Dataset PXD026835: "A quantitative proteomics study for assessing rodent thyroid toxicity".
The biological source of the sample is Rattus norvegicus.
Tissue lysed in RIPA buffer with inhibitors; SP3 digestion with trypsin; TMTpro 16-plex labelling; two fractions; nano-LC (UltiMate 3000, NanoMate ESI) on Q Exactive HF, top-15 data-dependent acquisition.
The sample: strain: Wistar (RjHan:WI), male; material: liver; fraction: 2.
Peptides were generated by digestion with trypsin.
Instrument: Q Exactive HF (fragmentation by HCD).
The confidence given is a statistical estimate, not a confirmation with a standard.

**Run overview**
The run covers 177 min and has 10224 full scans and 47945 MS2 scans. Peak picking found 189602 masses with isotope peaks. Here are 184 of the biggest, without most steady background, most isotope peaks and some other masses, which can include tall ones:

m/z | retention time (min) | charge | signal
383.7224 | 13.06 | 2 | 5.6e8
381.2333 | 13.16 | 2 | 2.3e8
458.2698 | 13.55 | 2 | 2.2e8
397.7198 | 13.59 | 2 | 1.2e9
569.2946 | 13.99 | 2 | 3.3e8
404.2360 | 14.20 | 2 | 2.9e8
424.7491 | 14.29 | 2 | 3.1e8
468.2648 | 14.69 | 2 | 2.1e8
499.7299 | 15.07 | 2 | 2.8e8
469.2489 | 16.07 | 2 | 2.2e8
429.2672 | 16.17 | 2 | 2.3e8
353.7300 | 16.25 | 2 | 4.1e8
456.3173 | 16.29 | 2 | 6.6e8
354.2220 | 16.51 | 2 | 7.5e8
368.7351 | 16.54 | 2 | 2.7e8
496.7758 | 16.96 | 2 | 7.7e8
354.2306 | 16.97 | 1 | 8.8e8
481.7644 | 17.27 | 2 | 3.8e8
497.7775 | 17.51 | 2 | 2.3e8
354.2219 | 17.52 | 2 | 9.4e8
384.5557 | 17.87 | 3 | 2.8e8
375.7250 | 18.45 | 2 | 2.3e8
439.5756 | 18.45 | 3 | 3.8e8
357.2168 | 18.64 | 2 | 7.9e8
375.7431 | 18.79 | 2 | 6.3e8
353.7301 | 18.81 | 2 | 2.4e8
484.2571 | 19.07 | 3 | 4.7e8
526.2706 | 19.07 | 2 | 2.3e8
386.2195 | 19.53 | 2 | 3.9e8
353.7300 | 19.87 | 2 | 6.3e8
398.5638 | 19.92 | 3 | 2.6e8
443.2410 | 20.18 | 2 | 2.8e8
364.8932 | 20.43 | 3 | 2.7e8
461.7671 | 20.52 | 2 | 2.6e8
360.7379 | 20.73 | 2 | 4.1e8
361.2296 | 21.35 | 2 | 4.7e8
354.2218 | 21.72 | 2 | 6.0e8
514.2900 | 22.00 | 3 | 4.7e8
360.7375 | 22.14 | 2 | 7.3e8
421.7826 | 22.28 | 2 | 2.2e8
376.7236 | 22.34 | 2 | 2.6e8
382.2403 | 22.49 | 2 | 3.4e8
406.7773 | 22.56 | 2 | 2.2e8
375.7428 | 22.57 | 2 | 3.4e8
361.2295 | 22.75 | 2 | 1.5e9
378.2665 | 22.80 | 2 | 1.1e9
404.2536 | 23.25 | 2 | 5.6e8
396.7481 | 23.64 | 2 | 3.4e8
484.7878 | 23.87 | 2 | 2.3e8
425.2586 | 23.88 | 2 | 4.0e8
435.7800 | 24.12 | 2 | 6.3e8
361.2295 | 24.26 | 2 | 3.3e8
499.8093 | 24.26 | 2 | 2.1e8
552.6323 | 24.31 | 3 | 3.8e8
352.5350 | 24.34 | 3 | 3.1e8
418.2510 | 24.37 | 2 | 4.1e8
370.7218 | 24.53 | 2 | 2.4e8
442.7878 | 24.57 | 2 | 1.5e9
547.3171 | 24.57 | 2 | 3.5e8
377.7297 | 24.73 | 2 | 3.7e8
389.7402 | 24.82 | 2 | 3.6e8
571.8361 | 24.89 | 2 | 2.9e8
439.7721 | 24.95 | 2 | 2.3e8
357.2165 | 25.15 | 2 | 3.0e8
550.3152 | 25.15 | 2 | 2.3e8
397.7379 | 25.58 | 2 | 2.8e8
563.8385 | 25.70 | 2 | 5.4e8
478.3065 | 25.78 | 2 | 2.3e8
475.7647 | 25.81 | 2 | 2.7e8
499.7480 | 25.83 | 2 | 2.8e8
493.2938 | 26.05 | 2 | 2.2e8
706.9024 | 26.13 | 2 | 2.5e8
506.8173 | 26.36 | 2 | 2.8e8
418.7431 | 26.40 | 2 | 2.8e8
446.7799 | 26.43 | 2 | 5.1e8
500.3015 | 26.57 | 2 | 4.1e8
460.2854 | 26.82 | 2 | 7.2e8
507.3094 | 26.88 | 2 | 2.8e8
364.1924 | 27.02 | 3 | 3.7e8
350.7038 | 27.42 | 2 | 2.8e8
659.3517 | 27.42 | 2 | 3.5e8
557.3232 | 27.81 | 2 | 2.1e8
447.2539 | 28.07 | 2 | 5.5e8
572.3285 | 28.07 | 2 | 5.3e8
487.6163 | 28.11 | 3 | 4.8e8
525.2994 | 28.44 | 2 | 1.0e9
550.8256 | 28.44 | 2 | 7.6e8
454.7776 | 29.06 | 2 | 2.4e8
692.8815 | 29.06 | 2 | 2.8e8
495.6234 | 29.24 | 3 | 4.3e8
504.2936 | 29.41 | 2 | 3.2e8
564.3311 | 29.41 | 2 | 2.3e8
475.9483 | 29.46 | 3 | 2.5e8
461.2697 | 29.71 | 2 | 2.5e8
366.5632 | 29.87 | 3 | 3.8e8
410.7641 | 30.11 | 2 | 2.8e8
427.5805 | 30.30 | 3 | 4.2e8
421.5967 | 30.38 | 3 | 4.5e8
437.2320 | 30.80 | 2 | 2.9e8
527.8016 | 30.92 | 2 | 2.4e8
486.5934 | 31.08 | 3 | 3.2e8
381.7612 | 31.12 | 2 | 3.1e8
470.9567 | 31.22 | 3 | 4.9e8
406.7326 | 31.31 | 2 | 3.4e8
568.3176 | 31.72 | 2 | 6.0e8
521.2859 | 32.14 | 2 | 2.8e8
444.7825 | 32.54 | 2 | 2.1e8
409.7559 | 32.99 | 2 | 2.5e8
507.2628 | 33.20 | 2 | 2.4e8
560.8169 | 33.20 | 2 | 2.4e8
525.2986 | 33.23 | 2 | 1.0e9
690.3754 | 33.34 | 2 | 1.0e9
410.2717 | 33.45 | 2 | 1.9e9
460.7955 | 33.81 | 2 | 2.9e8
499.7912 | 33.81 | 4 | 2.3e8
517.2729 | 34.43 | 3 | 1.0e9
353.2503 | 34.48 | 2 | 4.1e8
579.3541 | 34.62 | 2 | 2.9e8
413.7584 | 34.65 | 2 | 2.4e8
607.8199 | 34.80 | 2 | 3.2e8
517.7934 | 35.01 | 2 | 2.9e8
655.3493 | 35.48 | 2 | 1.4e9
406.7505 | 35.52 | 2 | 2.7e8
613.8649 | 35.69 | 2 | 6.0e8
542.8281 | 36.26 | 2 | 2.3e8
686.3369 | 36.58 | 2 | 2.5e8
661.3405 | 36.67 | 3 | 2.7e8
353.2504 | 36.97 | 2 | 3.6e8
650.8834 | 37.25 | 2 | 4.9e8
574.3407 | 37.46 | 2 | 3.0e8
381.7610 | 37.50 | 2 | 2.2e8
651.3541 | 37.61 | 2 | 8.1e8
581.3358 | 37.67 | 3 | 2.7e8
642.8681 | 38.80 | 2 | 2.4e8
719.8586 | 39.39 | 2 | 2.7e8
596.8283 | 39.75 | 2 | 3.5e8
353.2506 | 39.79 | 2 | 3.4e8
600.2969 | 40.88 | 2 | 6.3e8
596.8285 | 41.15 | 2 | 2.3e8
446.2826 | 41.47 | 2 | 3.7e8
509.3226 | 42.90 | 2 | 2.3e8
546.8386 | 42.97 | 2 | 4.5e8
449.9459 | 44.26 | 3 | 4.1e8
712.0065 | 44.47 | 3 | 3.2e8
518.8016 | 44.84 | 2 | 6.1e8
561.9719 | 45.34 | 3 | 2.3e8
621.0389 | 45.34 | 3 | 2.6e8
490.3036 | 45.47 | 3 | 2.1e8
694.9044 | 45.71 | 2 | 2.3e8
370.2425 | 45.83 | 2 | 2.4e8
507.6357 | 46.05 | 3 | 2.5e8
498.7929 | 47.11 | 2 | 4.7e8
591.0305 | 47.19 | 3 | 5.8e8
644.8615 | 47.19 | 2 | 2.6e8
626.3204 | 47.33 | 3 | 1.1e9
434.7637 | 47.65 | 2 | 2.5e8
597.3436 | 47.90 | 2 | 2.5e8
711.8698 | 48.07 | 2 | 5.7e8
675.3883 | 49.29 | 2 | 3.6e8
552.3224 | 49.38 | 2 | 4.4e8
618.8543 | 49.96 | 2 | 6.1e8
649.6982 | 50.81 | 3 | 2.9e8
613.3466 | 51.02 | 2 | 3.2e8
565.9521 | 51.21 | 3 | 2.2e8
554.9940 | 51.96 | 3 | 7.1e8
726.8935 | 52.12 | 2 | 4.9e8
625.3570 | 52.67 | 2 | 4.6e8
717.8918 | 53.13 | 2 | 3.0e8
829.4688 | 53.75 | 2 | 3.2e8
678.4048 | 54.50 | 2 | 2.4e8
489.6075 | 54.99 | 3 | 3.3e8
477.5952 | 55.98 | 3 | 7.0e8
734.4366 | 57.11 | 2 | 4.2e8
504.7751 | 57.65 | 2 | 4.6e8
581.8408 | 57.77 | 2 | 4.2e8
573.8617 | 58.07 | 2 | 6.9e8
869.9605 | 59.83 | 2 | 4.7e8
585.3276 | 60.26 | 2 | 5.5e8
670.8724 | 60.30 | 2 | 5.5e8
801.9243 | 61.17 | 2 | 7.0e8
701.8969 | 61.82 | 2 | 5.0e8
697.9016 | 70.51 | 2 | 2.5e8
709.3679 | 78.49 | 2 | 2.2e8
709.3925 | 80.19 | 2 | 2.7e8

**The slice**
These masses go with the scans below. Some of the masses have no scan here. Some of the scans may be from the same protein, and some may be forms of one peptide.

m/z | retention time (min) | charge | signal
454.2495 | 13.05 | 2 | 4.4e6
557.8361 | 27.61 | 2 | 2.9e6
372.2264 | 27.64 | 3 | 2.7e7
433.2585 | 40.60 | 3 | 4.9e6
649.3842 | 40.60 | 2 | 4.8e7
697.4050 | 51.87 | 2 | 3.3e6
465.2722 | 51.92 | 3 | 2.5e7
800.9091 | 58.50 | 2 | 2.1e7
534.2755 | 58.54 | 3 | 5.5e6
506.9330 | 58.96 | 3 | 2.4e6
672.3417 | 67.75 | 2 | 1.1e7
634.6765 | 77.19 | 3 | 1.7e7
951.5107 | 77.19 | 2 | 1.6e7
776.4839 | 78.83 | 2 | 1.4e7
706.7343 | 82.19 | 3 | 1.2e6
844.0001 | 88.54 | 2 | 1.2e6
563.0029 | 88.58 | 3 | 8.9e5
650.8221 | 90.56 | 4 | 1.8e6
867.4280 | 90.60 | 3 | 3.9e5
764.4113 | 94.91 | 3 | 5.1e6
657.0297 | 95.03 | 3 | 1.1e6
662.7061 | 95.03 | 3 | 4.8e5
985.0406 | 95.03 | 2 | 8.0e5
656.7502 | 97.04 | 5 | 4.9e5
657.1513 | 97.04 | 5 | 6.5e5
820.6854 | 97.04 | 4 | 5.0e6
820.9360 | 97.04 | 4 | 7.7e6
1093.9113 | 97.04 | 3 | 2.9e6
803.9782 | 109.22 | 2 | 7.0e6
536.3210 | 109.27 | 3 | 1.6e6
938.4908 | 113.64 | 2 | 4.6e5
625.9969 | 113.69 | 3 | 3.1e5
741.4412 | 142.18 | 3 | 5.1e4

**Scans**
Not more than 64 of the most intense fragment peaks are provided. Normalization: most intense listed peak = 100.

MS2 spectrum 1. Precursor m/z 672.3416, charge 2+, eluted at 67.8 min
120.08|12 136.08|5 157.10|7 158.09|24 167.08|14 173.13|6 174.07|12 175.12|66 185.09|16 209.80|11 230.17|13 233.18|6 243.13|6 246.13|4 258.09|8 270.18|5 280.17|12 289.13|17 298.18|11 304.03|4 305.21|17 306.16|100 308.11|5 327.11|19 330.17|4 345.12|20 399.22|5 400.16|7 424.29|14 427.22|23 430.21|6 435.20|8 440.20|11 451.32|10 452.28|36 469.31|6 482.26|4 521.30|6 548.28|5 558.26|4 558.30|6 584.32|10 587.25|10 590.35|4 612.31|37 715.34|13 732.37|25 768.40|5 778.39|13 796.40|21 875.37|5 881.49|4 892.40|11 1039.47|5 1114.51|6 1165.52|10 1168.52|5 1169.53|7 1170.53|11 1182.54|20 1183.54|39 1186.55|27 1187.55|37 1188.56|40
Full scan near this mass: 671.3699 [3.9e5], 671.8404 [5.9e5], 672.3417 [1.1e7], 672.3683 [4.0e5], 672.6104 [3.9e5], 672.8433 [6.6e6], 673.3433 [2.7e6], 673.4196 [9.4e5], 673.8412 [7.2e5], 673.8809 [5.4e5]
Ion assignments: y1 +R = 175.12; y2 +M = 306.16; y3 +E = 435.20; y4 +I = 548.28; y6 +PS = 732.37; y7 +C(+57.02) = 892.40; b1 +(+304.21)-F = 452.28; b2 +C(+57.02) = 612.31; b4 +PS = 796.40; y1-NH3 = 158.09; y2-NH3 = 289.13; y6-NH3 = 715.34; y7-NH3 = 875.37; b4-H2O = 778.39; a1 = 424.29; a2 = 584.32; a4 = 768.40; int PS-CO = 157.10; int PS-H2O = 167.08; int PS = 185.09; int IE = 243.13; int C(+57.02)P = 258.09; int PSI-H2O = 280.17; int PSI = 298.18; int C(+57.02)PS-H2O = 327.11; int SIE = 330.17; int C(+57.02)PS = 345.12; int PSIE = 427.22; int PSIEM = 558.26; imm(F) = 120.08; cleaved tag = 305.21
Candidate: (+304.21)-FC(+57.02)PSIEMR
Confidence: 99%

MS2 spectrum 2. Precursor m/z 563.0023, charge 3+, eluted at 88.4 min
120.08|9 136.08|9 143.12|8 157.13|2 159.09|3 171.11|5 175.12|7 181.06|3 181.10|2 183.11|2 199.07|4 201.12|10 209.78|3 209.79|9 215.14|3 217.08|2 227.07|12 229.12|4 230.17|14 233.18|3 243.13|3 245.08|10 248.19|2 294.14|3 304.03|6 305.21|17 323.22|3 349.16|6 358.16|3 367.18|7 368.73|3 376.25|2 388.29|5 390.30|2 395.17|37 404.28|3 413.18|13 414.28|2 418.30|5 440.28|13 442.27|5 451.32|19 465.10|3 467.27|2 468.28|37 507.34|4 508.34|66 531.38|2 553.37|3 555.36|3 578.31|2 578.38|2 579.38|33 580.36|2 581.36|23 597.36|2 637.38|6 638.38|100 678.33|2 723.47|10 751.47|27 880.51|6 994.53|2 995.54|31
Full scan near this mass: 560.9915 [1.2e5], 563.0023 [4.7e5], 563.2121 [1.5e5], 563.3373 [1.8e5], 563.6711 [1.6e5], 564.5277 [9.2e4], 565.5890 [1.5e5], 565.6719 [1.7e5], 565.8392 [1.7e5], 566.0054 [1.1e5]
Ion assignments: y1 +K(+304.21) = 451.32; y2 +G = 508.34; y3 +A = 579.38; b1 +(+304.21)-Y = 468.28; b2 +L = 581.36; b3 +G = 638.38; b4 +I = 751.47; b5 +E = 880.51; b6 +D = 995.54; a1 = 440.28; a2 = 553.37; a4 = 723.47; int LG-CO = 143.12; int LG = 171.11; int DL-CO = 201.12; int IE-CO = 215.14; int ED-CO = 217.08; int ED-H2O = 227.07; int DL = 229.12; int IE = 243.13; int ED = 245.08; int IED = 358.16; imm(Y) = 136.08; cleaved tag = 305.21
Candidate: (+304.21)-YLGIEDLAGK(+304.21)
Confidence: 99%

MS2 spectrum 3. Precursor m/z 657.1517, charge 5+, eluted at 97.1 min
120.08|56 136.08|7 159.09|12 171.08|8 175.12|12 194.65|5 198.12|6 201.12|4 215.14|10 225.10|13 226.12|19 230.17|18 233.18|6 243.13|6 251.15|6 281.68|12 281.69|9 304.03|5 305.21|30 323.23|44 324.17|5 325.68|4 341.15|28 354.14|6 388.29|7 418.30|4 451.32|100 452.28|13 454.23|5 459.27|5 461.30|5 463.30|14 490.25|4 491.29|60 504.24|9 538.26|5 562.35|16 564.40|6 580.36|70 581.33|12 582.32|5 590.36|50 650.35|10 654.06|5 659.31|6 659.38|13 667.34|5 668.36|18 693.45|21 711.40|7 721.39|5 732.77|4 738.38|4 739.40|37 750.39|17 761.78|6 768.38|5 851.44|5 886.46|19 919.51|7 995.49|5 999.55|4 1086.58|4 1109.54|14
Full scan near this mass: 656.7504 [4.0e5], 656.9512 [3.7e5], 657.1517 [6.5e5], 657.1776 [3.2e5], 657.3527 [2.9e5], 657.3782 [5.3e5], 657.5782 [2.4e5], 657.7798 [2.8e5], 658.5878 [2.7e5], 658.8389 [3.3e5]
Ion assignments: y1 +K(+304.21) = 451.32; y2 +E = 580.36; y3 +L = 693.45; b1 +(+304.21)-W = 491.29; b2 +V = 590.36; b3 +C(+57.02) = 750.39; b4 +T = 851.44; b6 +SG = 995.49; b7 +N = 1109.54; y2-H2O = 562.35; y2-H2O^2+ = 281.68; a1 = 463.30; int PQ-CO = 198.12; int TV = 201.12; int LT = 215.14; int PQ = 226.12; int LE = 243.13; int HL = 251.15; int PQD = 341.15; int TDH = 354.14; int PQDL = 454.23; imm(W) = 159.09; cleaved tag = 305.21
Candidate: (+304.21)-WVC(+57.02)TSGNPQDLTVTDHLATSVLEK(+304.21) via the M+2 peak
Confidence: 90%

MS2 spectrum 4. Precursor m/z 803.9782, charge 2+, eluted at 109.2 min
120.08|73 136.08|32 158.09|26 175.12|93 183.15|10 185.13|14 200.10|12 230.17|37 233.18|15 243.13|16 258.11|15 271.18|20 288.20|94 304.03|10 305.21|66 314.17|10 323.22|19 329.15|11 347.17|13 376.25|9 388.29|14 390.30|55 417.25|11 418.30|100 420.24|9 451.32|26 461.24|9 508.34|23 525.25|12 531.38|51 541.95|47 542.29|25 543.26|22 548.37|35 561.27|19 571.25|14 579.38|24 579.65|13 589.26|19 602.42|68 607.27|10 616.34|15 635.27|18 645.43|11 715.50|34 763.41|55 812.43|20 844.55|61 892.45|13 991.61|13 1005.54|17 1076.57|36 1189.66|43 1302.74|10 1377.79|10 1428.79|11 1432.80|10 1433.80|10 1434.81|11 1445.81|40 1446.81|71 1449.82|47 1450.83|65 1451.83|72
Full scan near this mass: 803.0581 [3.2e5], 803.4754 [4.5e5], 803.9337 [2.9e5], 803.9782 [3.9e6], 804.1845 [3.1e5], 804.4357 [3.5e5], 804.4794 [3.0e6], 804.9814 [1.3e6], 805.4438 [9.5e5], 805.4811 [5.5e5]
Ion assignments: y1 +R = 175.12; y2 +L = 288.20; y3 +E = 417.25; y5 +AQ = 616.34; y6 +F = 763.41; y7 +E = 892.45; y8 +L = 1005.54; y9 +A = 1076.57; y10 +L = 1189.66; b1 +(+304.21)-L = 418.30; b2 +L = 531.38; b3 +A = 602.42; b4 +L = 715.50; b5 +E = 844.55; b6 +F = 991.61; y1-NH3 = 158.09; y2-NH3 = 271.18; a1 = 390.30; int LA = 185.13; int AQ = 200.10; int LE = 243.13; int QE = 258.11; int ALE = 314.17; int AQE = 329.15; int FAQ = 347.17; int ALEF = 461.24; imm(F) = 120.08; cleaved tag = 305.21
Candidate: (+304.21)-LLALEFAQELR
Confidence: 99%

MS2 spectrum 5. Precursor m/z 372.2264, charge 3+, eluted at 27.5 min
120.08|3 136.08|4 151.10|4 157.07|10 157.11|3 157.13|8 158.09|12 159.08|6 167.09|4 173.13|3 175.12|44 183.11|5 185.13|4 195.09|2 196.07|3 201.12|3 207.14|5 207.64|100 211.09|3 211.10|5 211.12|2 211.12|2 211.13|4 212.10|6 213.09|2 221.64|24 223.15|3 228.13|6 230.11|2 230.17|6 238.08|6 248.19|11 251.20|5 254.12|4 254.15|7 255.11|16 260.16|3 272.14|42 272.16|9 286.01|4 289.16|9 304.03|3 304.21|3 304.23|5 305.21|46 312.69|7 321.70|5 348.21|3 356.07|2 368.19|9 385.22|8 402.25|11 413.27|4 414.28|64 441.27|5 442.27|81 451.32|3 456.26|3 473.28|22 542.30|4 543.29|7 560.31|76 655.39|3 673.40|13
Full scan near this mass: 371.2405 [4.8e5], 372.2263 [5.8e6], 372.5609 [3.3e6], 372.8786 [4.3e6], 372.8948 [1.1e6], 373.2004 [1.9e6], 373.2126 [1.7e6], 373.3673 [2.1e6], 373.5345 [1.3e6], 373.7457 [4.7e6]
Ion assignments: y1 +R = 175.12; y2 +N = 289.16; y3 +I = 402.25; y4 +A = 473.28; y5 +S = 560.31; y6 +I = 673.40; b1 +(+304.21)-H = 442.27; b1^2+ = 221.64; b3^2+ +IS = 321.70; y1-H2O = 157.11; y1-NH3 = 158.09; y2-NH3 = 272.14; y3-NH3 = 385.22; y4-NH3 = 456.26; y5-H2O = 542.30; y5-NH3 = 543.29; y6-H2O = 655.39; b3-H2O^2+ = 312.69; b4-H2O^2+ = 348.21; a1 = 414.28; int AI-CO = 157.13; int SA = 159.08; int IS-CO = 173.13; int IS-H2O = 183.11; int AI = 185.13; int IS = 201.12; int IN = 228.13; int ISA-H2O = 254.15; int ISA = 272.16; cleaved tag = 305.21
Candidate: (+304.21)-HISAINR
Confidence: 99%

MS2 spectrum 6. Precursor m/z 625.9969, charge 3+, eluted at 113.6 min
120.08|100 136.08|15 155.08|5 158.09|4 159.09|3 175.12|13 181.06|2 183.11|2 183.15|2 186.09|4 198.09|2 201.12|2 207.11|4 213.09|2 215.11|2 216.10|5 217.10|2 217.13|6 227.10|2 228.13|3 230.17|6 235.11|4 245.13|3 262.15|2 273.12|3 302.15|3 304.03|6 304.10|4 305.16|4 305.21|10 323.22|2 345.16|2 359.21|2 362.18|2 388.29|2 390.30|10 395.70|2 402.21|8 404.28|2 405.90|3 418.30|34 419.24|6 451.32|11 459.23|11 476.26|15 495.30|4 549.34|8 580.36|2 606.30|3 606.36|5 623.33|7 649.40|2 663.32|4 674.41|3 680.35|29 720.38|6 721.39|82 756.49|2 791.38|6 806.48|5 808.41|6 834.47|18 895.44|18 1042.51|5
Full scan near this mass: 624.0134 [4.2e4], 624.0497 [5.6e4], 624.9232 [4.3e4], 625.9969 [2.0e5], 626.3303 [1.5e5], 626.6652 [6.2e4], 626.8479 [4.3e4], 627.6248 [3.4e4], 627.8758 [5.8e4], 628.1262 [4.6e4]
Ion assignments: y1 +R = 175.12; y3 +PF = 419.24; y4 +G = 476.26; y5 +F = 623.33; y6 +G = 680.35; y7 +Q = 808.41; y8 +S = 895.44; y9 +F = 1042.51; b1 +(+304.21)-I = 418.30; b2 +M = 549.34; b3 +G = 606.36; b4 +D = 721.39; b5 +I = 834.47; y1-NH3 = 158.09; y2-NH3 = 305.16; y3-NH3 = 402.21; y4-NH3 = 459.23; y5-NH3 = 606.30; y6-NH3 = 663.32; y7-NH3 = 791.38; a1 = 390.30; a5 = 806.48; int GP = 155.08; int QG = 186.09; int SQ-H2O = 198.09; int FS-CO = 207.11; int SQ = 216.10; int FS-H2O = 217.10; int PF-CO = 217.13; int FS = 235.11; int PF = 245.13; int SQG = 273.12; int FGP = 302.15; int MGD = 304.10; imm(F) = 120.08; cleaved tag = 305.21
Candidate: (+304.21)-IMGDIFSQGFGPFR
Confidence: 99%

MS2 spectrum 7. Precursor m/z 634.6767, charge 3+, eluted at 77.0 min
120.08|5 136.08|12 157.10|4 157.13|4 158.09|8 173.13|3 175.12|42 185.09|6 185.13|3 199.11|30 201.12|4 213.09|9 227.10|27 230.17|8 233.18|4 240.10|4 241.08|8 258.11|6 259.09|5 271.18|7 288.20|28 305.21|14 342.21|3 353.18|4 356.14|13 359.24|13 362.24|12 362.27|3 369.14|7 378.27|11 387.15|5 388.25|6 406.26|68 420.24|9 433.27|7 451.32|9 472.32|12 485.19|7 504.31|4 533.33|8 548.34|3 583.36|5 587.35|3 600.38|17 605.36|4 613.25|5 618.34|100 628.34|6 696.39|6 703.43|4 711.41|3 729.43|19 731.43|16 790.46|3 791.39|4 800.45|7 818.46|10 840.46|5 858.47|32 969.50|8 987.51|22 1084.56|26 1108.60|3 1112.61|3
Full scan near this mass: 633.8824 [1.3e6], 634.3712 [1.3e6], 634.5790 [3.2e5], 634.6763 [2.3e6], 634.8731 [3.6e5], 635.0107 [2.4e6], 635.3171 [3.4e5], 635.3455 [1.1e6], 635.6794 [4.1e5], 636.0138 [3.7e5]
Ion assignments: y1 +R = 175.12; y2 +L = 288.20; y3 +A = 359.24; y4 +L = 472.32; y5 +Q = 600.38; y6 +E = 729.43; y7 +E = 858.47; y8 +E = 987.51; y9 +P = 1084.56; b1 +(+304.21)-T = 406.26; b3 +PD = 618.34; b4 +L = 731.43; b5 +S = 818.46; y1-NH3 = 158.09; y2-NH3 = 271.18; y3-NH3 = 342.21; y5-NH3 = 583.36; y6-H2O = 711.41; y7-H2O = 840.46; y8-H2O = 969.50; b5-H2O = 800.45; a1 = 378.27; a4 = 703.43; a5 = 790.46; int SP-CO = 157.10; int LA-CO = 157.13; int LS-CO = 173.13; int SP = 185.09; int LA = 185.13; int PE-CO = 199.11; int LS = 201.12; int PD = 213.09; int PE = 227.10; int EQ-H2O = 240.10; int EE-H2O = 241.08; int EQ = 258.11; int EE = 259.09; int PEE = 356.14; int EEQ-H2O = 369.14; int EEQ = 387.15; int PEEE = 485.19; int PEEEQ = 613.25; cleaved tag = 305.21
Candidate: (+304.21)-TPDLSPEEEQLALR
Confidence: 99%

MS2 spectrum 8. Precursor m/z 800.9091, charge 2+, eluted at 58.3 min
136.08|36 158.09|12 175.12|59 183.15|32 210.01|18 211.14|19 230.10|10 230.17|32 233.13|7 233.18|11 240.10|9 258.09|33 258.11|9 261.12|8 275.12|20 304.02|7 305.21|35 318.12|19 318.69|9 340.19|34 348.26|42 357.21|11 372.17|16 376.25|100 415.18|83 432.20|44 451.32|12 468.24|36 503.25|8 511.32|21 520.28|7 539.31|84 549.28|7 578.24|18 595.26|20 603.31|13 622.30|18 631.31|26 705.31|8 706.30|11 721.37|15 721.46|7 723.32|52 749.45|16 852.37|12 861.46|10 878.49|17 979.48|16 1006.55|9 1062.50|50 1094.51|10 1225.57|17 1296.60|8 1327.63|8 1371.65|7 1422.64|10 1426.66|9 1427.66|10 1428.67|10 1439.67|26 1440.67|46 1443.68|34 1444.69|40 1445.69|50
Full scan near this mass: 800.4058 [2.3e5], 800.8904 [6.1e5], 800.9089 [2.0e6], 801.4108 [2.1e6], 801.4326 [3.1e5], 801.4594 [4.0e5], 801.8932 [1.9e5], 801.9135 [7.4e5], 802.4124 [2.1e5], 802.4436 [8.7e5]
Ion assignments: y1 +R = 175.12; y3 +PC(+57.02) = 432.20; y4 +Y = 595.26; y5 +Q = 723.32; y6 +E = 852.37; y8 +PI = 1062.50; y9 +Y = 1225.57; b1 +(+304.21)-A = 376.25; b2 +Y = 539.31; b4 +PI = 749.45; b5 +E = 878.49; b6 +Q = 1006.55; y1-NH3 = 158.09; y2-NH3 = 318.12; y3-NH3 = 415.18; y4-NH3 = 578.24; y5-NH3 = 706.30; a1 = 348.26; a2 = 511.32; a4 = 721.46; int PI-CO = 183.15; int PI = 211.14; int PC(+57.02)-CO = 230.10; int YP-CO = 233.13; int EQ-H2O = 240.10; int PC(+57.02) = 258.09; int EQ = 258.11; int YP = 261.12; int PIE = 340.19; int PIEQ = 468.24; int YPIE = 503.25; int PIEQY = 631.31; imm(Y) = 136.08; cleaved tag = 305.21
Candidate: (+304.21)-AYPIEQYPC(+57.02)R
Confidence: 99%

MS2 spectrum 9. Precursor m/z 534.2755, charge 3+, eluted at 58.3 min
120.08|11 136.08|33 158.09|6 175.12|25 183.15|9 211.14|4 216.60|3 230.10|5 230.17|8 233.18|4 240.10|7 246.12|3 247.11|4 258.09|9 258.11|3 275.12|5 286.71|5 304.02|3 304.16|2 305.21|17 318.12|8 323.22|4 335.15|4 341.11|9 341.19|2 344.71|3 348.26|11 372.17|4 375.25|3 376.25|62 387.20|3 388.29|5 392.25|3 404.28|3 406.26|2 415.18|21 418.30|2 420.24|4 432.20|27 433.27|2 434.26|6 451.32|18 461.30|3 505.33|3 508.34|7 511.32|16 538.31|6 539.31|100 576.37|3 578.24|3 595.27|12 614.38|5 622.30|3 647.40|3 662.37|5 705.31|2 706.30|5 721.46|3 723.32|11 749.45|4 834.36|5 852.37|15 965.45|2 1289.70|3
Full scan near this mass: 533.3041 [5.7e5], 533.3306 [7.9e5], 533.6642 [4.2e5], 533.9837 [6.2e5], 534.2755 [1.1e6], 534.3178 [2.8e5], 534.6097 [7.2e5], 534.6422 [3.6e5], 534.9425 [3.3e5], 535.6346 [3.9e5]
The same neutral mass as scan 8, at another charge and at about the same time. Recurring here: scan 8's b1, b2, b4, y1, y3, y4, y5 and y6.
Ion assignments: y1 +R = 175.12; y2 +C(+57.02) = 335.15; y3 +P = 432.20; y3^2+ = 216.60; y4 +Y = 595.27; y5 +Q = 723.32; y6 +E = 852.37; y7 +I = 965.45; b1 +(+304.21)-A = 376.25; b2 +Y = 539.31; b4 +PI = 749.45; y1-NH3 = 158.09; y2-NH3 = 318.12; y3-NH3 = 415.18; y4-NH3 = 578.24; y5-NH3 = 706.30; y6-H2O = 834.36; a1 = 348.26; a2 = 511.32; a4 = 721.46; int PI-CO = 183.15; int PI = 211.14; int PC(+57.02)-CO = 230.10; int EQ-H2O = 240.10; int PC(+57.02) = 258.09; int EQ = 258.11; imm(Y) = 136.08; cleaved tag = 305.21
Candidate: (+304.21)-AYPIEQYPC(+57.02)R
Confidence: 99%

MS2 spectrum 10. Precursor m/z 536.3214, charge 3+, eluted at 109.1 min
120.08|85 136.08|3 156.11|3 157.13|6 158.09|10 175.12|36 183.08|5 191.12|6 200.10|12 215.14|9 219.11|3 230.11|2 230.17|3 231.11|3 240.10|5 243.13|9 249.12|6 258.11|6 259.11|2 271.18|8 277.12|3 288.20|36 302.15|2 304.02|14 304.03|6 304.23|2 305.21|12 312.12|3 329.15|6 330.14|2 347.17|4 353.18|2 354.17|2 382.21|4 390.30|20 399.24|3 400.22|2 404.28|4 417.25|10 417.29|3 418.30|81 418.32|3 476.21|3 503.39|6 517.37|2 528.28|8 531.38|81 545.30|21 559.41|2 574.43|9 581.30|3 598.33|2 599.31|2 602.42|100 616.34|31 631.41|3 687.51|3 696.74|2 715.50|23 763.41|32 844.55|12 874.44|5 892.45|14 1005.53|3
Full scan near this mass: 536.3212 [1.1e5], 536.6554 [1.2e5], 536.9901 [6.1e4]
The same neutral mass as scan 4, at another charge and at about the same time. Shared peaks include scan 4's b5, y1, y2, y3, y5, y6, y7 and y8.
Ion assignments: y1 +R = 175.12; y2 +L = 288.20; y3 +E = 417.25; y4 +Q = 545.30; y5 +A = 616.34; y6 +F = 763.41; y6^2+ = 382.21; y7 +E = 892.45; y8 +L = 1005.53; b1 +(+304.21)-L = 418.30; b2 +L = 531.38; b3 +A = 602.42; b4 +L = 715.50; b5 +E = 844.55; y1-NH3 = 158.09; y2-NH3 = 271.18; y3-H2O = 399.24; y3-NH3 = 400.22; y4-NH3 = 528.28; y5-H2O = 598.33; y5-NH3 = 599.31; y7-H2O = 874.44; a1 = 390.30; a2 = 503.39; a3 = 574.43; a4 = 687.51; int FA-CO = 191.12; int AQ = 200.10; int LE-CO = 215.14; int FA = 219.11; int QE-CO = 230.11; int QE-H2O = 240.10; int LE = 243.13; int EF-CO = 249.12; int QE = 258.11; int EF-H2O = 259.11; int EF = 277.12; int AQE = 329.15; int FAQ = 347.17; int EFAQ = 476.21; imm(F) = 120.08; cleaved tag = 305.21
Candidate: (+304.21)-LLALEFAQELR
Confidence: 99%

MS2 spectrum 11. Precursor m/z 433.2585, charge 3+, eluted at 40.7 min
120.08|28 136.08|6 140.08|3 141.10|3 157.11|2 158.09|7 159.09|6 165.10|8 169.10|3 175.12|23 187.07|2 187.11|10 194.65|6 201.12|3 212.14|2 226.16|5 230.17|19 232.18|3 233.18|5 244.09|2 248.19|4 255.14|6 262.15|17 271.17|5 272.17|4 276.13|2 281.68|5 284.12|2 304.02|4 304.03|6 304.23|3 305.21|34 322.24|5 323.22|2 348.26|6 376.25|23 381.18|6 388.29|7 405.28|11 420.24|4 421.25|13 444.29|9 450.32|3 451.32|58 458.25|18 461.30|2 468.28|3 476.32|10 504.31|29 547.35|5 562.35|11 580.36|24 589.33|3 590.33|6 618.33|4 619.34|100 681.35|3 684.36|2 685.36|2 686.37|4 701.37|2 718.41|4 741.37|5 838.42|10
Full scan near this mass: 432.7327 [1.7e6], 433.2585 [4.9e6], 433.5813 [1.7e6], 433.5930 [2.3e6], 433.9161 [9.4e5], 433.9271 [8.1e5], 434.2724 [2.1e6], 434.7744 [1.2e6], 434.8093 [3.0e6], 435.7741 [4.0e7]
Ion assignments: y1 +K(+304.21) = 451.32; y1^2+ = 226.16; y2 +E = 580.36; b1 +(+304.21)-A = 376.25; b3 +GA = 504.31; b4 +D = 619.34; b5 +V = 718.41; y2-H2O = 562.35; y2-H2O^2+ = 281.68; a1 = 348.26; a2 = 405.28; a3 = 476.32; int AD = 187.07; int GAD = 244.09; cleaved tag = 305.21
Candidate: (+304.21)-AGADVEK(+304.21)
Confidence: 98%

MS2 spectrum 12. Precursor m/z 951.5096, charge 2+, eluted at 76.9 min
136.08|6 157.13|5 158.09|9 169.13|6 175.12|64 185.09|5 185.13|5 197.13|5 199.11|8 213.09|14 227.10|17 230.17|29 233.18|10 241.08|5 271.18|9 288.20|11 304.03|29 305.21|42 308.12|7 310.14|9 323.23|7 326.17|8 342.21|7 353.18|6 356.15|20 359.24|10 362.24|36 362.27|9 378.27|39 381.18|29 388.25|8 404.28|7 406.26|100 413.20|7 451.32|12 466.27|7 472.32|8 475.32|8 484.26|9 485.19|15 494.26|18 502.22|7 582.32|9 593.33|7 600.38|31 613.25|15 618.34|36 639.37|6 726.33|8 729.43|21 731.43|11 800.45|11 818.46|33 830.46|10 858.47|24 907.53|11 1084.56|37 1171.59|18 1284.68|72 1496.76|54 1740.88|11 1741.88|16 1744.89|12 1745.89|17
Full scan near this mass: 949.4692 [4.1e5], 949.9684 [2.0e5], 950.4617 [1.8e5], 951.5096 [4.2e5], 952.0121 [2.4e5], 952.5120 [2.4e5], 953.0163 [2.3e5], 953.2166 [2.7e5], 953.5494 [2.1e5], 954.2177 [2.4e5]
The same neutral mass as scan 7, in a different charge state and at about the same time. The peaks in common include scan 7's y1, y2, y3, y4, y5, y6, y7 and y9.
Ion assignments: y1 +R = 175.12; y2 +L = 288.20; y3 +A = 359.24; y4 +L = 472.32; y5 +Q = 600.38; y6 +E = 729.43; y7 +E = 858.47; y8^2+ +E = 494.26; y9 +P = 1084.56; y10 +S = 1171.59; y11 +L = 1284.68; y13 +PD = 1496.76; b1 +(+304.21)-T = 406.26; b3 +PD = 618.34; b4 +L = 731.43; b5 +S = 818.46; y1-NH3 = 158.09; y2-NH3 = 271.18; y3-NH3 = 342.21; b5-H2O = 800.45; a1 = 378.27; a2 = 475.32; int LA-CO = 157.13; int SP = 185.09; int LA = 185.13; int PE-CO = 199.11; int PD = 213.09; int PE = 227.10; int PDL = 326.17; int PEE = 356.15; int PDLS = 413.20; int PEEE = 485.19; int PEEEQ = 613.25; int PEEEQL = 726.33; cleaved tag = 305.21
Candidate: (+304.21)-TPDLSPEEEQLALR
Confidence: 99%

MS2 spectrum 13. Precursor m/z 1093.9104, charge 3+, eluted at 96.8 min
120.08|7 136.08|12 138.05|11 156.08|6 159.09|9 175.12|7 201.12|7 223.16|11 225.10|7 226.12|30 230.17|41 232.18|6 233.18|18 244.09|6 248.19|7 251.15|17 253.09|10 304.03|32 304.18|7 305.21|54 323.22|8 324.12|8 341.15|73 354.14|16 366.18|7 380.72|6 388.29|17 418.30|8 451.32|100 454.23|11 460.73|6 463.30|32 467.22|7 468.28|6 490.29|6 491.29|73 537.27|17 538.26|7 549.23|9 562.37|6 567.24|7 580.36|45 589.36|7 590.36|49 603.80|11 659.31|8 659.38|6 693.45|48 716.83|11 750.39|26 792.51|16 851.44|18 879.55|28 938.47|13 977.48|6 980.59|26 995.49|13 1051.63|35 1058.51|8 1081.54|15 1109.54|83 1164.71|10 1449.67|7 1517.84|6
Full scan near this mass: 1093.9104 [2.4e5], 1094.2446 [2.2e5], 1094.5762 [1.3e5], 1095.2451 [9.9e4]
Ion assignments: y1 +K(+304.21) = 451.32; y2 +E = 580.36; y3 +L = 693.45; y4 +V = 792.51; y5 +S = 879.55; y6 +T = 980.59; y7 +A = 1051.63; y8 +L = 1164.71; y11 +TDH = 1517.84; b1 +(+304.21)-W = 491.29; b2 +V = 590.36; b3 +C(+57.02) = 750.39; b4 +T = 851.44; b5 +S = 938.47; b6 +G = 995.49; b7 +N = 1109.54; b10 +PQD = 1449.67; b16^2+ = 1058.51; b6-H2O = 977.48; a1 = 463.30; a2 = 562.37; a7 = 1081.54; int TV = 201.12; int HL-CO = 223.16; int DH-CO = 225.10; int PQ = 226.12; int QD = 244.09; int HL = 251.15; int DH = 253.09; int PQD = 341.15; int TDH = 354.14; int DHL = 366.18; int PQDL = 454.23; int TDHL = 467.22; imm(W) = 159.09; cleaved tag = 305.21
Candidate: (+304.21)-WVC(+57.02)TSGNPQDLTVTDHLATSVLEK(+304.21)
Confidence: 99%

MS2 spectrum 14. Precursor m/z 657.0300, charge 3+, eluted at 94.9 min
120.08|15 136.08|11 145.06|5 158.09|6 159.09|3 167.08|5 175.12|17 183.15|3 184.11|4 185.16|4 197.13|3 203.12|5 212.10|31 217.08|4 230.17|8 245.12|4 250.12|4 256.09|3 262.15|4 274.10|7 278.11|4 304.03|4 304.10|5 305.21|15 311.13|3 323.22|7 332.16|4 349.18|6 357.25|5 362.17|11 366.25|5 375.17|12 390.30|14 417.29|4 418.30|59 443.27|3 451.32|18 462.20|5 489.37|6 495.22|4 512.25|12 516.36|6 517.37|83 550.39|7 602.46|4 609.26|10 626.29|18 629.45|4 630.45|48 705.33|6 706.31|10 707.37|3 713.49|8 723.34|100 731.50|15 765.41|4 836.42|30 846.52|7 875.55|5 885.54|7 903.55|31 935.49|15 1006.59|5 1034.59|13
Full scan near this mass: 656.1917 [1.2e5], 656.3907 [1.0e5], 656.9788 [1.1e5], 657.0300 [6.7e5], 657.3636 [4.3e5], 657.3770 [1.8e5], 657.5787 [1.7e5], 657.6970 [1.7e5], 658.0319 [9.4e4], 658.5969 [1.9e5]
Ion assignments: y1 +R = 175.12; y2 +S = 262.15; y3 +S = 349.18; y4 +Y = 512.25; y5 +N = 626.29; y6 +P = 723.34; y6^2+ = 362.17; y7 +I = 836.42; y8 +V = 935.49; b1 +(+304.21)-L = 418.30; b2 +V = 517.37; b3 +I = 630.45; b4 +T = 731.50; b5 +N(+0.98) = 846.52; b6 +G = 903.55; b7 +M = 1034.59; y1-NH3 = 158.09; y2-NH3 = 245.12; y3-NH3 = 332.16; y4-NH3 = 495.22; y5-NH3 = 609.26; y6-H2O = 705.33; y6-NH3 = 706.31; b4-H2O = 713.49; b6-H2O = 885.54; a1 = 390.30; a2 = 489.37; a3 = 602.46; a6 = 875.55; a7 = 1006.59; int PN-CO = 184.11; int PN = 212.10; int TN(+0.98) = 217.08; int NY-CO = 250.12; int TN(+0.98)G-H2O = 256.09; int TN(+0.98)G = 274.10; int NY = 278.11; int N(+0.98)GM = 304.10; int PNY = 375.17; int PNYS = 462.20; imm(Y) = 136.08; cleaved tag = 305.21
Candidate: (+304.21)-LVITN(+0.98)GMVIPNYSSR
Confidence: 99%

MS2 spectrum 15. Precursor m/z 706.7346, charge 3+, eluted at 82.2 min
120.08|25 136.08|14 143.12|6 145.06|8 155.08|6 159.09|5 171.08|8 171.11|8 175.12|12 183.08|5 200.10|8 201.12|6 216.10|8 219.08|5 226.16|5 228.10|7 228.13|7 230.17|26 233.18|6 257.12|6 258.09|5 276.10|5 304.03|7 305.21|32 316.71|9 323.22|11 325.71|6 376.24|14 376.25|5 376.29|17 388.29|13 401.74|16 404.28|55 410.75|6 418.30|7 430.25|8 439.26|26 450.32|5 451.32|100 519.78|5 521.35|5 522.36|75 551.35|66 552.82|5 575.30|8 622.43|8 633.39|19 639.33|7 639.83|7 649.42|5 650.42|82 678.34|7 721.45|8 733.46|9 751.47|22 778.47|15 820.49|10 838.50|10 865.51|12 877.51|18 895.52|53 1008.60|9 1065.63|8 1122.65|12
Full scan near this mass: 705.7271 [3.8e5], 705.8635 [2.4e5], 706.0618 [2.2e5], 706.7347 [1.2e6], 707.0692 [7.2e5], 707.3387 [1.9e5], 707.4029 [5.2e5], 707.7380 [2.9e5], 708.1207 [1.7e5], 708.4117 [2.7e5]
Ion assignments: y1 +K(+304.21) = 451.32; y1^2+ = 226.16; y2 +A = 522.36; y3^2+ +Q = 325.71; y4 +A = 721.45; y5 +G = 778.47; y6 +S = 865.51; b1 +(+304.21)-V = 404.28; b2 +F = 551.35; b3 +V = 650.42; b4 +T = 751.47; b5 +S = 838.50; b6 +G = 895.52; b7 +L = 1008.60; b8 +G = 1065.63; b9 +G = 1122.65; y3-NH3 = 633.39; b4-H2O = 733.46; b5-H2O = 820.49; b6-H2O = 877.51; a1 = 376.29; a3 = 622.43; int GL-CO = 143.12; int SG = 145.06; int GL = 171.11; int AQ = 200.10; int VT = 201.12; int SGA = 216.10; int MS = 219.08; int GLG = 228.13; int GAQ = 257.12; int GMS-H2O = 258.09; int GMS = 276.10; imm(F) = 120.08; cleaved tag = 305.21
Candidate: (+304.21)-VFVTSGLGGMSGAQAK(+304.21)
Confidence: 99%

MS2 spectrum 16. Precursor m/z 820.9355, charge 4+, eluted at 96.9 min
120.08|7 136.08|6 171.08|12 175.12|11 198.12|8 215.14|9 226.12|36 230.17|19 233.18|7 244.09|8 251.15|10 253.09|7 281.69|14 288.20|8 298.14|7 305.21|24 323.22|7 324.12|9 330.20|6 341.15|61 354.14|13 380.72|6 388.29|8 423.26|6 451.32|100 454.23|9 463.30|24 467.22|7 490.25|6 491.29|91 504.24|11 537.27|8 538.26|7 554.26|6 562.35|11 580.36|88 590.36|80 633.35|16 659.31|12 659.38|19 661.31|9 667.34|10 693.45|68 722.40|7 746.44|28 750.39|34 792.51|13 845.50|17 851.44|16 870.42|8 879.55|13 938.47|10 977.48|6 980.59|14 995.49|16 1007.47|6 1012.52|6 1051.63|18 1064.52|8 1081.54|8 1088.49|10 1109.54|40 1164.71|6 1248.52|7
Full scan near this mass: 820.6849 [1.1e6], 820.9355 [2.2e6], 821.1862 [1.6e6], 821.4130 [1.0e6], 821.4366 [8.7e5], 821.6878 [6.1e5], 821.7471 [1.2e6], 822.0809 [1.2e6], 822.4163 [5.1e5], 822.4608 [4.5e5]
Ion assignments: y1 +K(+304.21) = 451.32; y2 +E = 580.36; y3 +L = 693.45; y4 +V = 792.51; y5 +S = 879.55; y6 +T = 980.59; y7 +A = 1051.63; y8 +L = 1164.71; b1 +(+304.21)-W = 491.29; b2 +V = 590.36; b3 +C(+57.02) = 750.39; b4 +T = 851.44; b5 +S = 938.47; b6 +G = 995.49; b7 +N = 1109.54; y2-H2O = 562.35; b6-H2O = 977.48; a1 = 463.30; a3 = 722.40; a7 = 1081.54; int PQ-CO = 198.12; int LT = 215.14; int PQ = 226.12; int QD = 244.09; int HL = 251.15; int DH = 253.09; int PQD = 341.15; int TDH = 354.14; int PQDL = 454.23; int TDHL = 467.22; cleaved tag = 305.21
Candidate: (+304.21)-WVC(+57.02)TSGNPQDLTVTDHLATSVLEK(+304.21) via the M+1 peak
Confidence: 99%

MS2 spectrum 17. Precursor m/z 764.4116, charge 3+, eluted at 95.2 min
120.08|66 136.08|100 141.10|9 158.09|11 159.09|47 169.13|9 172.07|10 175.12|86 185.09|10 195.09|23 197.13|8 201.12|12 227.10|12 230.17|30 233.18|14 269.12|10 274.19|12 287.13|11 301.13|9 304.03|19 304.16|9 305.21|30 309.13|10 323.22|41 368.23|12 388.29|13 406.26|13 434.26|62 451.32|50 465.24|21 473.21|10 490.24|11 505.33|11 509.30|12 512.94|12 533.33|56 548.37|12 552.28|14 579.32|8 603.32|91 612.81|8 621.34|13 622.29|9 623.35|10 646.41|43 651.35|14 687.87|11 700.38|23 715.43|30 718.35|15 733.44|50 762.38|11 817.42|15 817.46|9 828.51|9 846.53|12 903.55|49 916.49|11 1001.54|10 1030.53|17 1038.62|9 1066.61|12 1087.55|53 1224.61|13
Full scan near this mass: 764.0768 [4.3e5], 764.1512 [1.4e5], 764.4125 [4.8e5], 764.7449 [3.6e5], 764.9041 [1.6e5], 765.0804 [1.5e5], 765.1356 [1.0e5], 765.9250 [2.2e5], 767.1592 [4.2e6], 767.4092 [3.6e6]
Ion assignments: y1 +R = 175.12; y2 +E = 304.16; y3 +W = 490.24; y4 +L = 603.32; y5 +D = 718.35; y6 +V = 817.42; y7 +V = 916.49; y8 +N = 1030.53; y9 +G = 1087.55; y10 +H = 1224.61; y10^2+ = 612.81; b1 +(+304.21)-E = 434.26; b2 +V = 533.33; b3 +L = 646.41; b4 +S = 733.44; b5 +L = 846.53; b6 +G = 903.55; b7 +Y = 1066.61; b10^2+ +HGN = 687.87; y1-NH3 = 158.09; y2-NH3 = 287.13; y3-NH3 = 473.21; b4-H2O = 715.43; b5-H2O = 828.51; a1 = 406.26; a2 = 505.33; a7 = 1038.62; int GN = 172.07; int HG = 195.09; int LS = 201.12; int YH = 301.13; int HGN = 309.13; imm(Y) = 136.08; imm(W) = 159.09; cleaved tag = 305.21
Candidate: (+304.21)-EVLSLGYHGNVVDLWER via the M+1 peak
Confidence: 99%

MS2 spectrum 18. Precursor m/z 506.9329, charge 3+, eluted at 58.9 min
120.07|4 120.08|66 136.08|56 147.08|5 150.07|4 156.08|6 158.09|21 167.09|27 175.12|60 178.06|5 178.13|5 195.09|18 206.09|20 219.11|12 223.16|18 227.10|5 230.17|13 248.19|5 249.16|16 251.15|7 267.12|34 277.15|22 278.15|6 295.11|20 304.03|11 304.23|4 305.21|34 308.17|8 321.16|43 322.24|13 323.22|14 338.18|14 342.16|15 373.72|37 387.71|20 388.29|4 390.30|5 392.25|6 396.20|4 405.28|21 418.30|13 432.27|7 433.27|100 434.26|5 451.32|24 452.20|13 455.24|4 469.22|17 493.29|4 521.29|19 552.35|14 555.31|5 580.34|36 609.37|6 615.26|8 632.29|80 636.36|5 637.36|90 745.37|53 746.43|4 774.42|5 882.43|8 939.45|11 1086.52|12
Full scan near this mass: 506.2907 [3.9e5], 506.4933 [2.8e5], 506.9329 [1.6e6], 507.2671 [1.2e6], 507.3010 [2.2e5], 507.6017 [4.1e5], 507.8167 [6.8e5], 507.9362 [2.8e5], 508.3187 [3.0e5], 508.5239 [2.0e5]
Ion assignments: y1 +R = 175.12; y2 +Y = 338.18; y3 +M = 469.22; y4 +Y = 632.29; y5 +I = 745.37; y6 +H = 882.43; y7 +G = 939.45; y8 +F = 1086.52; b1 +(+304.21)-Q = 433.27; b2 +F = 580.34; b3 +G = 637.36; b4 +H = 774.42; b4^2+ = 387.71; y1-NH3 = 158.09; y2-NH3 = 321.16; y3-NH3 = 452.20; y4-NH3 = 615.26; a1 = 405.28; a2 = 552.35; a3 = 609.37; a4 = 746.43; int GH-CO = 167.09; int GH = 195.09; int HI-CO = 223.16; int IY-CO = 249.16; int HI = 251.15; int YM-CO = 267.12; int IY = 277.15; int YM = 295.11; int GHI = 308.17; int FGH = 342.16; int FGHI = 455.24; imm(F) = 120.08; imm(Y) = 136.08; cleaved tag = 305.21
Candidate: (+304.21)-QFGHIYMYR
Confidence: 99%

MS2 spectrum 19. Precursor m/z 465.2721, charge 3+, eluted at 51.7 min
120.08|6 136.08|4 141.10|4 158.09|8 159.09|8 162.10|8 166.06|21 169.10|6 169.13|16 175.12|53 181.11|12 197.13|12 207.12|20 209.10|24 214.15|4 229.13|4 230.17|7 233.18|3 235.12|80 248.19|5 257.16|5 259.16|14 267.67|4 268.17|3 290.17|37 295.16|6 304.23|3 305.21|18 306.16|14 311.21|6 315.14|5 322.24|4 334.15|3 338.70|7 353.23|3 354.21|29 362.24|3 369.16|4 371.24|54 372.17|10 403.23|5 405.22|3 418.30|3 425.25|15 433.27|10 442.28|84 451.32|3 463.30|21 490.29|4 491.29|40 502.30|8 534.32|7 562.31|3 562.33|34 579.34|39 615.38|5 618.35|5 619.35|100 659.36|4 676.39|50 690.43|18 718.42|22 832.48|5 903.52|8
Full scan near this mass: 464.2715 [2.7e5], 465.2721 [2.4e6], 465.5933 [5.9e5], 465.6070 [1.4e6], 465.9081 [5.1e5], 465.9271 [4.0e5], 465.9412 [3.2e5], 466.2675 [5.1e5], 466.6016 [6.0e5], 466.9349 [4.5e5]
Ion assignments: y1 +R = 175.12; y3 +PV = 371.24; y4 +A = 442.28; y5 +H = 579.34; y5^2+ = 290.17; y6 +P = 676.39; y6^2+ = 338.70; y7^3+ +V = 259.16; y8 +G = 832.48; y9 +A = 903.52; b1 +(+304.21)-W = 491.29; b2 +A = 562.33; b3 +G = 619.35; b4 +V = 718.42; y1-NH3 = 158.09; y2-NH3 = 257.16; y3-H2O = 353.23; y3-NH3 = 354.21; y4-NH3 = 425.25; y5-NH3 = 562.31; y6-NH3 = 659.36; a1 = 463.30; a4 = 690.43; int AP-CO = 141.10; int AP = 169.10; int VP-CO = 169.13; int HA-CO = 181.11; int VP = 197.13; int PH-CO = 207.12; int HA = 209.10; int PH = 235.12; int APV = 268.17; int PHA = 306.16; int VPHA = 405.22; imm(W) = 159.09; cleaved tag = 305.21
Candidate: (+304.21)-WAGVPHAPVR
Confidence: 99%

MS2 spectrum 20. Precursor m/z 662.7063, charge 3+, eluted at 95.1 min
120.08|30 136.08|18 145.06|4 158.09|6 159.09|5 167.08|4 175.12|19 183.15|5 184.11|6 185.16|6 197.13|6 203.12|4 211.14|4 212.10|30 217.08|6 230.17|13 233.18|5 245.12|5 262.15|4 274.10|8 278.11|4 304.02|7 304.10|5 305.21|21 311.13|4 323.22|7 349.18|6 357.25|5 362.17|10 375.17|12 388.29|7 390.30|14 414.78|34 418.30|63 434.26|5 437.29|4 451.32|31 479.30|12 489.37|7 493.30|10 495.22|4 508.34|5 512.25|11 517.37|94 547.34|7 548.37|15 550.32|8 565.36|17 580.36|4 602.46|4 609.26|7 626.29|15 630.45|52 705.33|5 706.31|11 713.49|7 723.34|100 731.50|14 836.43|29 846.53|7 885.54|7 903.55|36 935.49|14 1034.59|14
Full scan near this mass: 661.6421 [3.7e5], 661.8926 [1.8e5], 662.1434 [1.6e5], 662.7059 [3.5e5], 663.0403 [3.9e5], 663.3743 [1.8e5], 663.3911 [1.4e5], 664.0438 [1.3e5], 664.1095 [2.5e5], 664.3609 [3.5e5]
Ion assignments: y1 +R = 175.12; y2 +S = 262.15; y3 +S = 349.18; y4 +Y = 512.25; y5 +N = 626.29; y6 +P = 723.34; y6^2+ = 362.17; y7 +I = 836.43; y8 +V = 935.49; b1 +(+304.21)-L = 418.30; b2 +V = 517.37; b3 +I = 630.45; b4 +T = 731.50; b5 +N(+0.98) = 846.53; b6 +G = 903.55; y1-NH3 = 158.09; y2-NH3 = 245.12; y4-NH3 = 495.22; y5-NH3 = 609.26; y6-H2O = 705.33; y6-NH3 = 706.31; b4-H2O = 713.49; b6-H2O = 885.54; a1 = 390.30; a2 = 489.37; a3 = 602.46; int IP-CO = 183.15; int PN-CO = 184.11; int IP = 211.14; int PN = 212.10; int TN(+0.98) = 217.08; int TN(+0.98)G = 274.10; int NY = 278.11; int PNY = 375.17; imm(Y) = 136.08; cleaved tag = 305.21
Candidate: (+304.21)-LVITN(+0.98)GM(+15.99)VIPNYSSR via the M+1 peak
Confidence: 85%

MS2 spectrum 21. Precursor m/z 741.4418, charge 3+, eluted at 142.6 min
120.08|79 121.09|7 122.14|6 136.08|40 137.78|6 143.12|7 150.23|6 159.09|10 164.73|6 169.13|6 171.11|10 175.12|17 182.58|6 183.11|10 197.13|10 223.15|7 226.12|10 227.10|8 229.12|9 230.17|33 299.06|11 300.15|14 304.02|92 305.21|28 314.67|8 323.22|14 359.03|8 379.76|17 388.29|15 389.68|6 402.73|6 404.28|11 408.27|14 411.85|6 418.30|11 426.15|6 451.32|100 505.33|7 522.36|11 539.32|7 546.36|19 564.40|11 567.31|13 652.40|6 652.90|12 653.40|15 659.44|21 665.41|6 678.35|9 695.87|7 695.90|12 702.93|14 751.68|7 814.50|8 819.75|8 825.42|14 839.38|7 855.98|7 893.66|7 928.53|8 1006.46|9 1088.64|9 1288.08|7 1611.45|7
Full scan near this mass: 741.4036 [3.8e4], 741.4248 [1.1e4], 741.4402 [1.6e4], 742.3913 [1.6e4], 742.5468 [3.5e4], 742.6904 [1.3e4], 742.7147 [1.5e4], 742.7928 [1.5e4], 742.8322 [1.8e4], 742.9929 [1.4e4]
Ion assignments: y1 +K(+304.21) = 451.32; y3 +VD = 665.41; y7^2+ = 539.32; b3 +(+304.21)-AAV = 546.36; b4 +I = 659.44; b8 = 1088.64; cleaved tag = 305.21
Candidate: (+304.21)-AAVIVGC(+57.02)IGVIAEVDK(+304.21)
Confidence: 90%

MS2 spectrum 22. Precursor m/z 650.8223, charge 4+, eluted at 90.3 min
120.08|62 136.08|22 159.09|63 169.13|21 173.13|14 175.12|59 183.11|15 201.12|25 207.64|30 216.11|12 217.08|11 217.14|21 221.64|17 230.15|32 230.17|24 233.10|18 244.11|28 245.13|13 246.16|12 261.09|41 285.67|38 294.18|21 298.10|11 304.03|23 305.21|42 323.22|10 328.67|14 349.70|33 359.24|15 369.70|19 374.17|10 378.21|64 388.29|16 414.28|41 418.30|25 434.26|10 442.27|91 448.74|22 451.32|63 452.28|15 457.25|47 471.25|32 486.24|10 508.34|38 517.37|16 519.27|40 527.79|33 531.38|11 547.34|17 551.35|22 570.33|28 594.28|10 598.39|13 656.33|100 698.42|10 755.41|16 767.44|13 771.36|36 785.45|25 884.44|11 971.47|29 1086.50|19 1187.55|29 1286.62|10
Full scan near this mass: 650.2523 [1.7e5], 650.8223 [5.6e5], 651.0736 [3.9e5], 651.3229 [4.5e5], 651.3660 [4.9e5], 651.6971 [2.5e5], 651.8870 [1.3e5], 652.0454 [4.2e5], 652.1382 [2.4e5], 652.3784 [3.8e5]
Ion assignments: y1 +R = 175.12; y2 +A = 246.16; y3 +I = 359.24; y4 +C(+57.02) = 519.27; y5 +H = 656.33; y5^2+ = 328.67; y6 +D = 771.36; y7 +L = 884.44; y8 +S = 971.47; y8^2+ = 486.24; y9 +D = 1086.50; y10 +T = 1187.55; y10^2+ = 594.28; y11 +V = 1286.62; b1 +(+304.21)-H = 442.27; b1^2+ = 221.64; b2 +Q = 570.33; b2^2+ = 285.67; b3^2+ +Q = 349.70; b4 +G = 755.41; b4^2+ = 378.21; b5^2+ +W = 471.25; b6^2+ +L = 527.79; b4-NH3^2+ = 369.70; a1 = 414.28; int VT-CO = 173.13; int VT-H2O = 183.11; int VT = 201.12; int GW-CO = 216.11; int TD = 217.08; int LM-CO = 217.14; int ME-CO = 233.10; int GW = 244.11; int LM = 245.13; int ME = 261.09; int HC(+57.02) = 298.10; int LME = 374.17; imm(W) = 159.09; cleaved tag = 305.21
Candidate: (+304.21)-HQQGWLMEVTDSLDHC(+57.02)IAR
Confidence: 99%

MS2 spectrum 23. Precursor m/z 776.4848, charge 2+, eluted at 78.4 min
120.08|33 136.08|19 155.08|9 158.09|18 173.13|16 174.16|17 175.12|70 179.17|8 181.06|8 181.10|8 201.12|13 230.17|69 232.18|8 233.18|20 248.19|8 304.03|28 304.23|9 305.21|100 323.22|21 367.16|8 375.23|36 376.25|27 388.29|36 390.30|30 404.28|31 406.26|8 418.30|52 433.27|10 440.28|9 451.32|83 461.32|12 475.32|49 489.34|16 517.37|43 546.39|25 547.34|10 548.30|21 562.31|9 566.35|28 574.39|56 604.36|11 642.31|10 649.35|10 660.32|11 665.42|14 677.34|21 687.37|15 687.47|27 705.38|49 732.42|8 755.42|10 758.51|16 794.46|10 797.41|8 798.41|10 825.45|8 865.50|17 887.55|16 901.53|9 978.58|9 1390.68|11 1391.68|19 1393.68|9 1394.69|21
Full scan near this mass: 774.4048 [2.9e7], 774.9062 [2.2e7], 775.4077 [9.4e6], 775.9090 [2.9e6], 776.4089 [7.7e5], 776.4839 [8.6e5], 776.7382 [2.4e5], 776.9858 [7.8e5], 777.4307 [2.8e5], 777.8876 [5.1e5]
Relative to scan 21, the neutral mass is about 670.35 Da lighter. Recurring here: scan 21's y1 and y3. Shifted by that mass: scan 21's b8 to 418.30 (b1 here).
Ion assignments: y1 +K(+304.21) = 451.32; y2 +D = 566.35; y3 +V = 665.42; y4 +E = 794.46; y5 +A = 865.50; y6 +I = 978.58; b1 +(+304.21)-I = 418.30; b2 +G = 475.32; b3 +V = 574.39; b4 +I = 687.47; b5 +A = 758.51; b6 +E = 887.55; a1 = 390.30; a3 = 546.39; cleaved tag = 305.21
Candidate: (+304.21)-IGVIAEVDK(+304.21)
Confidence: 99%

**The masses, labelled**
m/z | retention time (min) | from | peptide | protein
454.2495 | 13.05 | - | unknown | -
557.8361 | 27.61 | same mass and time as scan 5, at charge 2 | (+304.21)-HISAINR | Uroc1
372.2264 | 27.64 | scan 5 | (+304.21)-HISAINR | Uroc1
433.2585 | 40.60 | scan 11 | (+304.21)-AGADVEK(+304.21) | Uroc1
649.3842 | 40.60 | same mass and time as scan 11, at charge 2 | (+304.21)-AGADVEK(+304.21) | Uroc1
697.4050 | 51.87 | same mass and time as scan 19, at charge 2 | (+304.21)-WAGVPHAPVR | Uroc1
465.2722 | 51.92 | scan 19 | (+304.21)-WAGVPHAPVR | Uroc1
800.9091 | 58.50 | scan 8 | (+304.21)-AYPIEQYPC(+57.02)R | Uroc1
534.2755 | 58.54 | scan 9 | (+304.21)-AYPIEQYPC(+57.02)R | Uroc1
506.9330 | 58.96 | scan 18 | (+304.21)-QFGHIYMYR | Uroc1
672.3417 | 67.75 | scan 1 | (+304.21)-FC(+57.02)PSIEMR | Uroc1
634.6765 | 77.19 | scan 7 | (+304.21)-TPDLSPEEEQLALR | Uroc1
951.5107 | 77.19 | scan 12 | (+304.21)-TPDLSPEEEQLALR | Uroc1
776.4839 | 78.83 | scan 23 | (+304.21)-IGVIAEVDK(+304.21) | Uroc1
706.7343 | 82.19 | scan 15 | (+304.21)-VFVTSGLGGMSGAQAK(+304.21) | Uroc1
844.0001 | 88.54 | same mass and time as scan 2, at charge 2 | (+304.21)-YLGIEDLAGK(+304.21) | Uroc1
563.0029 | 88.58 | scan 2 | (+304.21)-YLGIEDLAGK(+304.21) | Uroc1
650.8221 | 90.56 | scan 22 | (+304.21)-HQQGWLMEVTDSLDHC(+57.02)IAR | Uroc1
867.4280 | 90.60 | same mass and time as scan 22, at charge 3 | (+304.21)-HQQGWLMEVTDSLDHC(+57.02)IAR | Uroc1
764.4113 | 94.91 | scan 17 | (+304.21)-EVLSLGYHGNVVDLWER via the M+1 peak | Uroc1
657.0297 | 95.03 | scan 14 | (+304.21)-LVITN(+0.98)GMVIPNYSSR | Uroc1
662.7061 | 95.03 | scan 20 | (+304.21)-LVITN(+0.98)GM(+15.99)VIPNYSSR via the M+1 peak | Uroc1
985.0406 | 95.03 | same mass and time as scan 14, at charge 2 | (+304.21)-LVITN(+0.98)GMVIPNYSSR | Uroc1
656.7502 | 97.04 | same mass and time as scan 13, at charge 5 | (+304.21)-WVC(+57.02)TSGNPQDLTVTDHLATSVLEK(+304.21) | Uroc1
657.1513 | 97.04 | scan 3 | (+304.21)-WVC(+57.02)TSGNPQDLTVTDHLATSVLEK(+304.21) via the M+2 peak | Uroc1
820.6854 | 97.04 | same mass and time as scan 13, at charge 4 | (+304.21)-WVC(+57.02)TSGNPQDLTVTDHLATSVLEK(+304.21) | Uroc1
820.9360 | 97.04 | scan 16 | (+304.21)-WVC(+57.02)TSGNPQDLTVTDHLATSVLEK(+304.21) via the M+1 peak | Uroc1
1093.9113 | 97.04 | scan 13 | (+304.21)-WVC(+57.02)TSGNPQDLTVTDHLATSVLEK(+304.21) | Uroc1
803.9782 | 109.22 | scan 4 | (+304.21)-LLALEFAQELR | Uroc1
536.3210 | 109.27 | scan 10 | (+304.21)-LLALEFAQELR | Uroc1
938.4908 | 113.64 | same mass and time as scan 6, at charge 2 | (+304.21)-IMGDIFSQGFGPFR | Uroc1
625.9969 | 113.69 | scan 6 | (+304.21)-IMGDIFSQGFGPFR | Uroc1
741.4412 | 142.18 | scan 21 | (+304.21)-AAVIVGC(+57.02)IGVIAEVDK(+304.21) | Uroc1

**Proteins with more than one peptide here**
- Scans 1, 2, 3, 4, 5, 6, 7, 8, 9, 10, 11, 12, 13, 14, 15, 16, 17, 18, 19, 20, 21, 22 and 23: 17 peptides of Urocanate hydratase (Uroc1, D3ZIC2). These scans cover residues 23-46, 59-96, 174-188, 233-274, 281-299, 308-324, 386-392, 414-420 and 437-474 of its 676 residues.